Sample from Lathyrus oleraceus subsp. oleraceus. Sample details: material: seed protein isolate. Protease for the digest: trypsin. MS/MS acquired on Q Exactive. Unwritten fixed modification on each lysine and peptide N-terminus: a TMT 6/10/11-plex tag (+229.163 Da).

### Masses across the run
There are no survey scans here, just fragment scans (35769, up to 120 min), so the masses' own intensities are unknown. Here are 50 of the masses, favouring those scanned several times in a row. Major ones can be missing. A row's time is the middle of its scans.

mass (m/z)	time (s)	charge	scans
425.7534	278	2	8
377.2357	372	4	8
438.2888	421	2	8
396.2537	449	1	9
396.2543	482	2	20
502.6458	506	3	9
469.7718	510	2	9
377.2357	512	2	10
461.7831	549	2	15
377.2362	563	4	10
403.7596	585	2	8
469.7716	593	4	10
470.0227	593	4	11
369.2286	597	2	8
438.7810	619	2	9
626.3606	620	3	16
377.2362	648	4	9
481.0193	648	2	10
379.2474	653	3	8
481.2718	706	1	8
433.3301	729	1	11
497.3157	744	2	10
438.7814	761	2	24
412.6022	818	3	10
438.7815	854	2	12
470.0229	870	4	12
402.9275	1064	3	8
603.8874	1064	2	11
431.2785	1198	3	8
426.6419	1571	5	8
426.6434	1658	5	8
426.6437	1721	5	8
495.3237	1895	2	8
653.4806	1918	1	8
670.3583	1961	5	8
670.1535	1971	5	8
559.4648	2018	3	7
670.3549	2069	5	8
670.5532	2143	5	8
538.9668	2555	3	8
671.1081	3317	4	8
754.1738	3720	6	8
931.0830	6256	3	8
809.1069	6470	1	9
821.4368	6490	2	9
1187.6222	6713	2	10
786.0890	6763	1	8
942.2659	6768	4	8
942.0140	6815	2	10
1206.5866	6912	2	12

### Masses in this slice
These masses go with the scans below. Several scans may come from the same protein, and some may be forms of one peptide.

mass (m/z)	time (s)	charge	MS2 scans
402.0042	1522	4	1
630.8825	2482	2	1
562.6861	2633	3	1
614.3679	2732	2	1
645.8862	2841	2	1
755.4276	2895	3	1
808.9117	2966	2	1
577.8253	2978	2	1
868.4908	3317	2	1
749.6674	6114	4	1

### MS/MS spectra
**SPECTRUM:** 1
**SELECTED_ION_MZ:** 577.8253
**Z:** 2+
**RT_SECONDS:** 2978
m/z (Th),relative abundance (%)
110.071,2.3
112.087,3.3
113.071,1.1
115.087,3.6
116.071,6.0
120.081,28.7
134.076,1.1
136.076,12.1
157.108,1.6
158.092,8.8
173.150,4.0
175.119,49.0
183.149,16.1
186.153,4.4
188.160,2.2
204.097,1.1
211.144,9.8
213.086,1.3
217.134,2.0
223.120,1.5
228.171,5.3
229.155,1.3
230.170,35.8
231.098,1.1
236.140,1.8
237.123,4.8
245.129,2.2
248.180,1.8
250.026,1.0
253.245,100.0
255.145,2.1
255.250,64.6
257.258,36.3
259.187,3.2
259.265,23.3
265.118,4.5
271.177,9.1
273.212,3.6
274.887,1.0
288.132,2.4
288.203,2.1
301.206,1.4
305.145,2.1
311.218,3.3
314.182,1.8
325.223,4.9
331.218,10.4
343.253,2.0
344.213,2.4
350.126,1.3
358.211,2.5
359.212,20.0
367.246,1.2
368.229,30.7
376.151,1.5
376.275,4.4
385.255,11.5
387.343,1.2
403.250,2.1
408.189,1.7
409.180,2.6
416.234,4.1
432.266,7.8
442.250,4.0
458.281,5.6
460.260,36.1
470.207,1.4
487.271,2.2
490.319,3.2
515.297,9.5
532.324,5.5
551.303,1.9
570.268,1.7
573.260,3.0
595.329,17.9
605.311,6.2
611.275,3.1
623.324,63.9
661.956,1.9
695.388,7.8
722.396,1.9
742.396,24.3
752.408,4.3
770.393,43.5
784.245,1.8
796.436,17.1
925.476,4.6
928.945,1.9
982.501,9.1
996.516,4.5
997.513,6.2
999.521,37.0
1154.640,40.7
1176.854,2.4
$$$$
Fragment assignments: 175.119 (y1+) | 288.203 (y2+) | 385.255 (y3+) | 532.324 (y4+) | 695.388 (y5+) | 796.436 (y6+) | 359.212 (b1+) | 460.260 (b2+) | 623.324 (b3+) | 770.393 (b4+) | 157.108 (y1-H2O+) | 158.092 (y1-NH3+) | 271.177 (y2-NH3+) | 367.246 (y3-H2O+) | 368.229 (y3-NH3+) | 515.297 (y4-NH3+) | 442.250 (b2-H2O+) | 605.311 (b3-H2O+) | 331.218 (a1+) | 432.266 (a2+) | 595.329 (a3+) | 742.396 (a4+) | 1154.640 (prec+) | 183.149 (internal PL-CO) | 211.144 (internal PL) | 217.134 (internal FP-CO) | 237.123 (internal TY-CO) | 245.129 (internal FP) | 265.118 (internal TY) | 358.211 (internal FPL) | 408.189 (internal YFP) | 112.087 (imm R-NH3) | 120.081 (imm F) | 136.076 (imm Y) | 230.170 (cleaved tag)
Top hit: ETYFPLR
Confidence in the match: very strong, 99%
Source protein: 60S ribosomal protein L35 (KIW84_066393, A0A9D4WFN0)

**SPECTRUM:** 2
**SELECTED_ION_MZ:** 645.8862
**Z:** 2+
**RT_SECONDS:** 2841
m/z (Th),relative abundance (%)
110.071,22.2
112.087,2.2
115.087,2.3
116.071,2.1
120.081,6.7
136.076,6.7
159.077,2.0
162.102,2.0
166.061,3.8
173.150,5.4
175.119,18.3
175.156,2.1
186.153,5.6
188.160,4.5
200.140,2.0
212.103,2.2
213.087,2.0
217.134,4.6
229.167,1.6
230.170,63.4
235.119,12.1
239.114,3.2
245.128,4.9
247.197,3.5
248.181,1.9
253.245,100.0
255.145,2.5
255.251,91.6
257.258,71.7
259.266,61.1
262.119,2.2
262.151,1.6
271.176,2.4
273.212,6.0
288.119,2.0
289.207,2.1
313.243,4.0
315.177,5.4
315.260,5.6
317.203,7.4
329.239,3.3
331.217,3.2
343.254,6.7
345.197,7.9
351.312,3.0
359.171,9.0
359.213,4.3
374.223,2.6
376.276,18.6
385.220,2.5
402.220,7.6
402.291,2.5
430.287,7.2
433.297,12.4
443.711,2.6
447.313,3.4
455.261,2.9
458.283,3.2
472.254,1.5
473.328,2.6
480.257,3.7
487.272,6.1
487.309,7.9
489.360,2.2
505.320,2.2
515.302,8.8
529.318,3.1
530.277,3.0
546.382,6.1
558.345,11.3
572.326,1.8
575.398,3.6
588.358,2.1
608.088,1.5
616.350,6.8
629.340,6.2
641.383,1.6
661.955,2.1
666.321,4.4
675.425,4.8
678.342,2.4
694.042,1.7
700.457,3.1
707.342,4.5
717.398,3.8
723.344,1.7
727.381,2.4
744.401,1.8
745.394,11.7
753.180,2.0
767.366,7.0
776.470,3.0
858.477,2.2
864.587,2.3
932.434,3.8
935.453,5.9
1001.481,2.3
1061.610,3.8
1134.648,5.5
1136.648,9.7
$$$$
Fragment assignments: 376.276 (y1+) | 433.297 (y2+) | 546.382 (y3+) | 675.425 (y4+) | 776.470 (y5+) | 345.197 (b1+) | 402.220 (b2+) | 515.302 (b3+) | 616.350 (b4+) | 745.394 (b5+) | 858.477 (b6+) | 727.381 (b5-H2O+) | 317.203 (a1+) | 374.223 (a2+) | 487.309 (a3+) | 588.358 (a4+) | 717.398 (a5+) | 230.170 (cleaved tag)
Top hit: DGLTELGK
Confidence in the match: strong, 90%
Source protein: 14 kDa zinc-binding protein (KIW84_073343, A0A9D4VNC6)

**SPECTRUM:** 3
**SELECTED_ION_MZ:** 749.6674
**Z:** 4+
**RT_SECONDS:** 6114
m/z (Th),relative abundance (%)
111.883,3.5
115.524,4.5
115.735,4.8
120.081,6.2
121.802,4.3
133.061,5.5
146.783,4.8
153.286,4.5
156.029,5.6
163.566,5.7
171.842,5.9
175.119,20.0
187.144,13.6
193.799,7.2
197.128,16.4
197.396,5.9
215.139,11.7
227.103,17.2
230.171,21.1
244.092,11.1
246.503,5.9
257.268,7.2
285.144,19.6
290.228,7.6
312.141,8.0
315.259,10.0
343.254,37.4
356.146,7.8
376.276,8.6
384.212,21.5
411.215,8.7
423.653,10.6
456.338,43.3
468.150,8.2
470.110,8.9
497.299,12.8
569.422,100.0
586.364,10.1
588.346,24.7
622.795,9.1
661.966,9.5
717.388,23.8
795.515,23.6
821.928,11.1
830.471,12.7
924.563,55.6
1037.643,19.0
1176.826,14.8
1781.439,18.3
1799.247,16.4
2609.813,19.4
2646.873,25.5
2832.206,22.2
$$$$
Fragment assignments: 175.119 (y1+) | 588.346 (y5+) | 717.388 (y6+) | 830.471 (y7+) | 343.254 (b1+) | 456.338 (b2+) | 569.422 (b3+) | 795.515 (b5+) | 924.563 (b6+) | 1037.643 (b7+) | 315.259 (a1+) | 187.144 (internal TL-CO) | 197.128 (internal TL-H2O) | 215.139 (internal TL) | 227.103 (internal PE) | 244.092 (internal DQ) | 356.146 (internal PEE) | 230.171 (cleaved tag)
Top hit: IILPEELIDNDTLTLDQIESNIVR
Confidence in the match: strong, 90%
Source protein: Chorismate synthase (KIW84_064972, A0A9D5A8Z2)

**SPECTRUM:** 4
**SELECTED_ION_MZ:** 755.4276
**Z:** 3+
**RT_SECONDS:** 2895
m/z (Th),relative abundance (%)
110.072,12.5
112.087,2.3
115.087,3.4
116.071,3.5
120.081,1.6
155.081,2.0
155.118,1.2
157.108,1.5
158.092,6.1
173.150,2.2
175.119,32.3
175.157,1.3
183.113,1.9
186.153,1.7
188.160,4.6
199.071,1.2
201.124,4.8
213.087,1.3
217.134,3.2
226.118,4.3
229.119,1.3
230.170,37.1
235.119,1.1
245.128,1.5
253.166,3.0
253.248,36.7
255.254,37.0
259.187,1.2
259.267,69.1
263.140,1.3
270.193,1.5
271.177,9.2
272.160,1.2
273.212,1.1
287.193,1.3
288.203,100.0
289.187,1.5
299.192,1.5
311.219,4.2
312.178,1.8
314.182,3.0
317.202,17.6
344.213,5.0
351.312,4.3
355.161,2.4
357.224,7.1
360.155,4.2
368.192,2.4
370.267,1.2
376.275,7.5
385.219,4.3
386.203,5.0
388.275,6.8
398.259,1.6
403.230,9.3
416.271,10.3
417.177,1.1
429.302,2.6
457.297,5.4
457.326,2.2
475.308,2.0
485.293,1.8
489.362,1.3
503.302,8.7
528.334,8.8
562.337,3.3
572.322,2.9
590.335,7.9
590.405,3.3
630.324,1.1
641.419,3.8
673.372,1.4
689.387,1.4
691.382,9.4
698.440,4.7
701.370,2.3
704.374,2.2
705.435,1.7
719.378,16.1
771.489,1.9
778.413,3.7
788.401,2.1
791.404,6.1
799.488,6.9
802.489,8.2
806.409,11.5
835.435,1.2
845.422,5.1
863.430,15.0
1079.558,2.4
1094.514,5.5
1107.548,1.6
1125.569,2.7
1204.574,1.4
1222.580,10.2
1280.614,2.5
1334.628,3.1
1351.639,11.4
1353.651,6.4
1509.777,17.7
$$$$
Fragment assignments: 376.275 (y1+) | 489.362 (y2+) | 590.405 (y3+) | 705.435 (y4+) | 802.489 (y5+) | 344.213 (b1+) | 457.297 (b2+) | 528.334 (b3+) | 641.419 (b4+) | 698.440 (b5+) | 799.488 (b6+) | 287.193 (y3-NH3++) | 429.302 (a2+) | 771.489 (a6+) | 110.072 (imm H) | 230.170 (cleaved tag)
Top hit: NIAIGTPQEATHPDTLK
Confidence in the match: strong, 90%
Source protein: Probable aquaporin TIP-type (tip1-1, Q9XGG6)

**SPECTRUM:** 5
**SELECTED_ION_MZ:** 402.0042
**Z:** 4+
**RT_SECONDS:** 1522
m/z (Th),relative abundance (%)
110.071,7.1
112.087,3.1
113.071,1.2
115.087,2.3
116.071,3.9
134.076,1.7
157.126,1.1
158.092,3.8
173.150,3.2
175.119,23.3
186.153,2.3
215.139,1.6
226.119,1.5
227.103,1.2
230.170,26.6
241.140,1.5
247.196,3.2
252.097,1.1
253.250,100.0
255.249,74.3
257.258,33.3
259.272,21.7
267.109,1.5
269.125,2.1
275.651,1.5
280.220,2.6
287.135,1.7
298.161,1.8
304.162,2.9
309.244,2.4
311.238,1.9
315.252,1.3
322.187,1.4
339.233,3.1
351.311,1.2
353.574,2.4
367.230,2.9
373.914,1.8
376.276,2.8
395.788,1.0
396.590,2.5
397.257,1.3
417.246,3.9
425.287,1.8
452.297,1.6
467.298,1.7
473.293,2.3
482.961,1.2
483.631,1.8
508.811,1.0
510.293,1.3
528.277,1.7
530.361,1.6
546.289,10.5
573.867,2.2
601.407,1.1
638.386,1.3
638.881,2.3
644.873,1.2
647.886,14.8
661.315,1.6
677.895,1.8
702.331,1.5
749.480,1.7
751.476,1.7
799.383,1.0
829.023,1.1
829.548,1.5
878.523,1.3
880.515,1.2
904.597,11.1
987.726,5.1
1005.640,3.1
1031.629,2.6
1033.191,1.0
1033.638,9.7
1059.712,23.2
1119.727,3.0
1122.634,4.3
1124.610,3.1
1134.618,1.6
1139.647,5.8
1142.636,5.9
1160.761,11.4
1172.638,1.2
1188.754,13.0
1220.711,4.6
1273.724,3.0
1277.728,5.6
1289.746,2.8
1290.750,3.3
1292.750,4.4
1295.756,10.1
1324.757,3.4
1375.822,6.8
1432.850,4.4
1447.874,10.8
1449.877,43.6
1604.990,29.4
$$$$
Fragment assignments: 175.119 (y1+) | 304.162 (y2+) | 417.246 (y3+) | 546.289 (y4+) | 661.315 (y5+) | 1059.712 (b3+) | 530.361 (b3++) | 1188.754 (b4+) | 158.092 (y1-NH3+) | 287.135 (y2-NH3+) | 528.277 (y4-H2O+) | 1160.761 (a4+) | 1604.990 (prec+) | 112.087 (imm R-NH3) | 230.170 (cleaved tag)
Top hit: KKDEIER
Confidence in the match: strong, 90%
Source protein: Ribosomal protein S5 (KIW84_031092, A0A9D4XU33)

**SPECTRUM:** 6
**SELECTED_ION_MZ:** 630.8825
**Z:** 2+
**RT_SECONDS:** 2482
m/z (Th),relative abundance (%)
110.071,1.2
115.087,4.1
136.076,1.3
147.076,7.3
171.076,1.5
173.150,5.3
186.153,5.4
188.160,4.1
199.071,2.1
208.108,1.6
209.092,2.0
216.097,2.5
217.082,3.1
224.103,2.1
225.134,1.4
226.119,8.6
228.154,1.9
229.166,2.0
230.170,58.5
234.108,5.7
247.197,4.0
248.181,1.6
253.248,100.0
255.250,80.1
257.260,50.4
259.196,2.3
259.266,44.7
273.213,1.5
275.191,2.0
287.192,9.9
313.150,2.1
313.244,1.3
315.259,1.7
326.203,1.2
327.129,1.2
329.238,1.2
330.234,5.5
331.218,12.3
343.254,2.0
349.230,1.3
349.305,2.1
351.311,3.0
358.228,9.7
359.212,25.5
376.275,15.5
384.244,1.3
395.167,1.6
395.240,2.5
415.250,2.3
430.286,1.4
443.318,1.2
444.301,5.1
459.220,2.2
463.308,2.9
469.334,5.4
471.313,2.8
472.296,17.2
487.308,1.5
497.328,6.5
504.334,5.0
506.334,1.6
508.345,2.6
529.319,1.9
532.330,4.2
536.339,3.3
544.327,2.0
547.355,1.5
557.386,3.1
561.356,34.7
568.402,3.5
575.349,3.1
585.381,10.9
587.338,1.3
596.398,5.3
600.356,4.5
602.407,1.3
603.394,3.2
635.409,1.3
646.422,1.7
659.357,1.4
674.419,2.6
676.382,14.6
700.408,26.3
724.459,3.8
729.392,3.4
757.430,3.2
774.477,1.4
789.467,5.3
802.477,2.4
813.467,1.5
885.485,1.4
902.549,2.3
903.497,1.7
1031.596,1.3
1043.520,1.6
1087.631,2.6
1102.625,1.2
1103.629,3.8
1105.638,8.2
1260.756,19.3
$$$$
Fragment assignments: 376.275 (y1+) | 504.334 (y2+) | 561.356 (y3+) | 676.382 (y4+) | 789.467 (y5+) | 395.240 (y5++) | 902.549 (y6+) | 359.212 (b1+) | 472.296 (b2+) | 585.381 (b3+) | 700.408 (b4+) | 757.430 (b5+) | 885.485 (b6+) | 487.308 (y2-NH3+) | 544.327 (y3-NH3+) | 659.357 (y4-NH3+) | 331.218 (a1+) | 444.301 (a2+) | 557.386 (a3+) | 1260.756 (prec+) | 230.170 (cleaved tag)
Top hit: ELLN[+0.9840]GQK
Confidence in the match: very strong, 98%
Source protein: 60S ribosomal protein L13a-4 (KIW84_021002, A0A9D4Y6M9)

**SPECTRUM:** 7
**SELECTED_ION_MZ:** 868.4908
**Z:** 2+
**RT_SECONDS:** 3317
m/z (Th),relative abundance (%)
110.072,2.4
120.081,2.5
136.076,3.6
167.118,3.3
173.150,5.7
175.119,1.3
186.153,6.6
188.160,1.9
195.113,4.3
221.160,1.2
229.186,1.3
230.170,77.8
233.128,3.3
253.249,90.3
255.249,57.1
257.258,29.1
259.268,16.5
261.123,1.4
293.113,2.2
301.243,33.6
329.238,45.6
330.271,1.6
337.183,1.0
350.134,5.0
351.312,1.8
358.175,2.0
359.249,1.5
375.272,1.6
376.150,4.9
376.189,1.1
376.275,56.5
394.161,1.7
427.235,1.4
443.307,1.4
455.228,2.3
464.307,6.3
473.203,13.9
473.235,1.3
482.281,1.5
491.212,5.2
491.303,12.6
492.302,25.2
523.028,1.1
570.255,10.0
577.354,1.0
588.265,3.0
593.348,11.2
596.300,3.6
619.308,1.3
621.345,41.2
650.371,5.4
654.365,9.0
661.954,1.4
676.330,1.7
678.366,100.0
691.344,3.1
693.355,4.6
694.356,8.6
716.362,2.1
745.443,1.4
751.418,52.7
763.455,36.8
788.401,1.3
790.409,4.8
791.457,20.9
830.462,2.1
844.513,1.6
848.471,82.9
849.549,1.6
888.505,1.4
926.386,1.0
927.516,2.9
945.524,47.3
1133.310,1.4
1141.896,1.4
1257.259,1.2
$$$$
Fragment assignments: 376.275 (y1+) | 491.303 (y2+) | 654.365 (y3+) | 751.418 (y4+) | 848.471 (y5+) | 945.524 (y6+) | 329.238 (b1+) | 492.302 (b2+) | 621.345 (b3+) | 678.366 (b4+) | 791.457 (b5+) | 888.505 (b6+) | 359.249 (y1-NH3+) | 830.462 (y5-H2O+) | 927.516 (y6-H2O+) | 301.243 (a1+) | 464.307 (a2+) | 593.348 (a3+) | 650.371 (a4+) | 763.455 (a5+) | 167.118 (internal PP-CO) | 195.113 (internal PP) | 233.128 (internal PY-CO) | 261.123 (internal PY) | 293.113 (internal YE) | 350.134 (internal YEG) | 358.175 (internal PPY) | 376.150 (internal PYD) | 455.228 (internal PPPY) | 473.203 (internal PPYD) | 570.255 (internal PPPYD) | 136.076 (imm Y) | 230.170 (cleaved tag)
Top hit: VYEGIPPPYDK
Confidence in the match: very strong, 99%
Source protein: 60S ribosomal protein L13a-4 (KIW84_021002, A0A9D4Y6M9)

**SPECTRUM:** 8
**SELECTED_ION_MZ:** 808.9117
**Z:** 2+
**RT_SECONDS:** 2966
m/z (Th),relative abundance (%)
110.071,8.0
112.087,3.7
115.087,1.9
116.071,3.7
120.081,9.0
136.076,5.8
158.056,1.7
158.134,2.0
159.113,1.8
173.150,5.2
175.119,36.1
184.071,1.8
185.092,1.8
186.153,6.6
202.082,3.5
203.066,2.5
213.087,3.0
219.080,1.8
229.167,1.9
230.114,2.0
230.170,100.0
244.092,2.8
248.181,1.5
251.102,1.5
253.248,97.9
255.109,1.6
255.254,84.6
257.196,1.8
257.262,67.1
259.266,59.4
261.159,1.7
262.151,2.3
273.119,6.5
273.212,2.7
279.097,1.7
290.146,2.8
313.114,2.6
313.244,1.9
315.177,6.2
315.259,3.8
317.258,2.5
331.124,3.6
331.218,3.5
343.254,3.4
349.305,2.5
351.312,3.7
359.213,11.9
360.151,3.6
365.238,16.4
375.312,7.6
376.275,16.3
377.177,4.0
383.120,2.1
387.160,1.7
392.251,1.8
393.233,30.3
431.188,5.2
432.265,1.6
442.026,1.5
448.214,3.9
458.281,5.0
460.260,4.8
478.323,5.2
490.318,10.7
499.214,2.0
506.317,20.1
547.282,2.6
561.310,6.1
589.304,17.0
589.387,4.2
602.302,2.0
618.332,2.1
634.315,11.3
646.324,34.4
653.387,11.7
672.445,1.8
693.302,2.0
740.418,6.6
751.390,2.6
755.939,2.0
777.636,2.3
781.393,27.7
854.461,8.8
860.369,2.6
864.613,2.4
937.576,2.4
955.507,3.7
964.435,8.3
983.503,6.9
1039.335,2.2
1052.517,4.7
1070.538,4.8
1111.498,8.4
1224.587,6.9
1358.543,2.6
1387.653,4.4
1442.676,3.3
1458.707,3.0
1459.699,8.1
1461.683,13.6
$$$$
Fragment assignments: 175.119 (y1+) | 290.146 (y2+) | 377.177 (y3+) | 448.214 (y4+) | 547.282 (y5+) | 634.315 (y6+) | 964.435 (y9+) | 1111.498 (y10+) | 1224.587 (y11+) | 393.233 (b1+) | 506.317 (b2+) | 653.387 (b3+) | 740.418 (b4+) | 854.461 (b5+) | 983.503 (b6+) | 1070.538 (b7+) | 273.119 (y2-NH3+) | 360.151 (y3-NH3+) | 431.188 (y4-NH3+) | 860.369 (y8-NH3+) | 1052.517 (b7-H2O+) | 365.238 (a1+) | 478.323 (a2+) | 955.507 (a6+) | 313.114 (internal SNE-H2O) | 331.124 (internal SNE) | 112.087 (imm R-NH3) | 120.081 (imm F) | 136.076 (imm Y) | 230.170 (cleaved tag)
Top hit: YLFSNESVASDR
Confidence in the match: very strong, 99%
Source protein: V-type proton ATPase subunit F (KIW84_072197, A0A9D4VMC4)

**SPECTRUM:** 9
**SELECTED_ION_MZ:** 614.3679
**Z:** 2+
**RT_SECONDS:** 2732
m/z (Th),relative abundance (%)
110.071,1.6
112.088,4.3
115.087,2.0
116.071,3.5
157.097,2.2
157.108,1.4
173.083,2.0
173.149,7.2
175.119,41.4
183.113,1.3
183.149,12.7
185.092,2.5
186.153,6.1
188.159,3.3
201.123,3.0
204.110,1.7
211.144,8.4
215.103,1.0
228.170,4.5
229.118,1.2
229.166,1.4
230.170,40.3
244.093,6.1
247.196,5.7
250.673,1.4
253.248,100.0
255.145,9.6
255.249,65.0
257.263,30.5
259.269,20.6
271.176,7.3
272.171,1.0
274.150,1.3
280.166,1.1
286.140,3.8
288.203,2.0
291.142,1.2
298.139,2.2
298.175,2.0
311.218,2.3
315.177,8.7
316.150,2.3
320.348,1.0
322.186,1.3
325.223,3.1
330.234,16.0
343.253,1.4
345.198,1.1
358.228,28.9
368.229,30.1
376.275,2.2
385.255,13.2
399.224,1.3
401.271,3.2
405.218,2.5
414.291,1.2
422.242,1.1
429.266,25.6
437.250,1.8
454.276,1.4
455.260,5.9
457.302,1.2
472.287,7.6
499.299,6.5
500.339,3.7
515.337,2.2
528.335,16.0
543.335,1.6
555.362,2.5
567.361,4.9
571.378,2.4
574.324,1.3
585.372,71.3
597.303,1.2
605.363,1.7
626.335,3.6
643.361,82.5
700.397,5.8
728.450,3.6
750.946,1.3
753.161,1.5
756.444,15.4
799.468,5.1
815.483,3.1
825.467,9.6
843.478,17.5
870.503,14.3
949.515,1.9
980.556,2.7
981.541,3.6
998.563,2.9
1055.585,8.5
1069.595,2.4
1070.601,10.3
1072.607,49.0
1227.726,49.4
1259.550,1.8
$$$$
Fragment assignments: 175.119 (y1+) | 288.203 (y2+) | 385.255 (y3+) | 472.287 (y4+) | 585.372 (y5+) | 700.397 (y6+) | 799.468 (y7+) | 870.503 (y8+) | 358.228 (b1+) | 429.266 (b2+) | 528.335 (b3+) | 643.361 (b4+) | 756.444 (b5+) | 843.478 (b6+) | 157.108 (y1-H2O+) | 271.176 (y2-NH3+) | 368.229 (y3-NH3+) | 454.276 (y4-H2O+) | 455.260 (y4-NH3+) | 567.361 (y5-H2O+) | 626.335 (b4-NH3+) | 825.467 (b6-H2O+) | 330.234 (a1+) | 401.271 (a2+) | 500.339 (a3+) | 728.450 (a5+) | 815.483 (a6+) | 605.363 (prec-H2O++) | 1227.726 (prec+) | 157.097 (internal SP-CO) | 183.113 (internal IS-H2O) | 183.149 (internal PL-CO) | 185.092 (internal SP) | 201.123 (internal IS) | 211.144 (internal PL) | 215.103 (internal VD) | 229.118 (internal DI) | 280.166 (internal ISP-H2O) | 286.140 (internal AVD) | 298.139 (internal DIS-H2O) | 298.175 (internal ISP) | 316.150 (internal DIS) | 399.224 (internal AVDI) | 112.088 (imm R-NH3) | 230.170 (cleaved tag)
Top hit: QAVDISPLR
Confidence in the match: very strong, 99%
Source protein: Ribosomal protein S5 (KIW84_031092, A0A9D4XU33)

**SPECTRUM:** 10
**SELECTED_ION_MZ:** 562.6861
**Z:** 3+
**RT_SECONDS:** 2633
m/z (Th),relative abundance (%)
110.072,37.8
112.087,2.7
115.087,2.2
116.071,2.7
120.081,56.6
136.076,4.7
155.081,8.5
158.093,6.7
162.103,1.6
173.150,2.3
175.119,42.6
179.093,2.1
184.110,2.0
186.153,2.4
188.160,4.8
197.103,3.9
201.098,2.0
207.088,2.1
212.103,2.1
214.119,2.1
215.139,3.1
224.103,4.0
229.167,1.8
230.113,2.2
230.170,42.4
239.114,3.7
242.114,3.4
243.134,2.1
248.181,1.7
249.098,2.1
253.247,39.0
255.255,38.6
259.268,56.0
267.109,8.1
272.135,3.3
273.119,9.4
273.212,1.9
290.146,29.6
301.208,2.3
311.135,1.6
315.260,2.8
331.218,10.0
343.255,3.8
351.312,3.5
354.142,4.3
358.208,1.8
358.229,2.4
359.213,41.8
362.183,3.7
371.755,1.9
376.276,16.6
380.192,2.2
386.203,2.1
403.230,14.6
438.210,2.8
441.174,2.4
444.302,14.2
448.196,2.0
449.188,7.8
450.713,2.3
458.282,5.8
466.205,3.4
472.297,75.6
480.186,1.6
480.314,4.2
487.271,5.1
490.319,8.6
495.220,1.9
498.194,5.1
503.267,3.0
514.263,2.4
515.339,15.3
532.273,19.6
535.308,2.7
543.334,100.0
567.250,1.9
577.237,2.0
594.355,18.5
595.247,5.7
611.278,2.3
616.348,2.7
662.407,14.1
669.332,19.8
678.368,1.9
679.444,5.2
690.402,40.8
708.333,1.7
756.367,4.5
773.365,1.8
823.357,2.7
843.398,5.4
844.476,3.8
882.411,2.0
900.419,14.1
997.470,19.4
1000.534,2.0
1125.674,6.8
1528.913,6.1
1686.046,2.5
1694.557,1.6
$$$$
Fragment assignments: none
Top hit: not identified
Part of the spectrum fits: ELAFPGSSHEIDR [z=3] - 175.119 (y1+) | 290.146 (y2+) | 403.230 (y3+) | 472.297 (b2+) | 532.273 (y4+) | 543.334 (b3+) | 669.332 (y5+) | 690.402 (b4+) | 756.367 (y6+) | 843.398 (y7+) | 844.476 (b6+) | 900.419 (y8+) | 997.470 (y9+)

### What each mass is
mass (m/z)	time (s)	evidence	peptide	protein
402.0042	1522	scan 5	KKDEIER	Ribosomal protein S5 (A0A9D4XU33)
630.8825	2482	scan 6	ELLN[+0.9840]GQK	60S ribosomal protein L13a-4 (A0A9D4Y6M9)
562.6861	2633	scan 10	no label	-
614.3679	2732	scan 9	QAVDISPLR	Ribosomal protein S5 (A0A9D4XU33)
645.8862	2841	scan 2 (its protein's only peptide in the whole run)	DGLTELGK	14 kDa zinc-binding protein (A0A9D4VNC6) (rests on one peptide)
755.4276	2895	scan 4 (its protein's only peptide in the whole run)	NIAIGTPQEATHPDTLK	tip1-1 (rests on one peptide)
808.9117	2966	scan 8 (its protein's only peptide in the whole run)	YLFSNESVASDR	V-type proton ATPase subunit F (A0A9D4VMC4) (rests on one peptide)
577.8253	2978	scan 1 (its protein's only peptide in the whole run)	ETYFPLR	60S ribosomal protein L35 (A0A9D4WFN0) (rests on one peptide)
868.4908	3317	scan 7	VYEGIPPPYDK	60S ribosomal protein L13a-4 (A0A9D4Y6M9)
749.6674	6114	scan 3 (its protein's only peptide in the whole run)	IILPEELIDNDTLTLDQIESNIVR	Chorismate synthase (A0A9D5A8Z2) (rests on one peptide)

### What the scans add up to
- Scans 5 and 9: 2 peptides of Ribosomal protein S5 (KIW84_031092, A0A9D4XU33). These scans cover residues 142-150 and 197-203 of its 209 residues.
- Scans 6 and 7: 2 peptides of 60S ribosomal protein L13a-4 (KIW84_021002, A0A9D4Y6M9). These scans cover residues 31-37 and 109-119 of its 206 residues.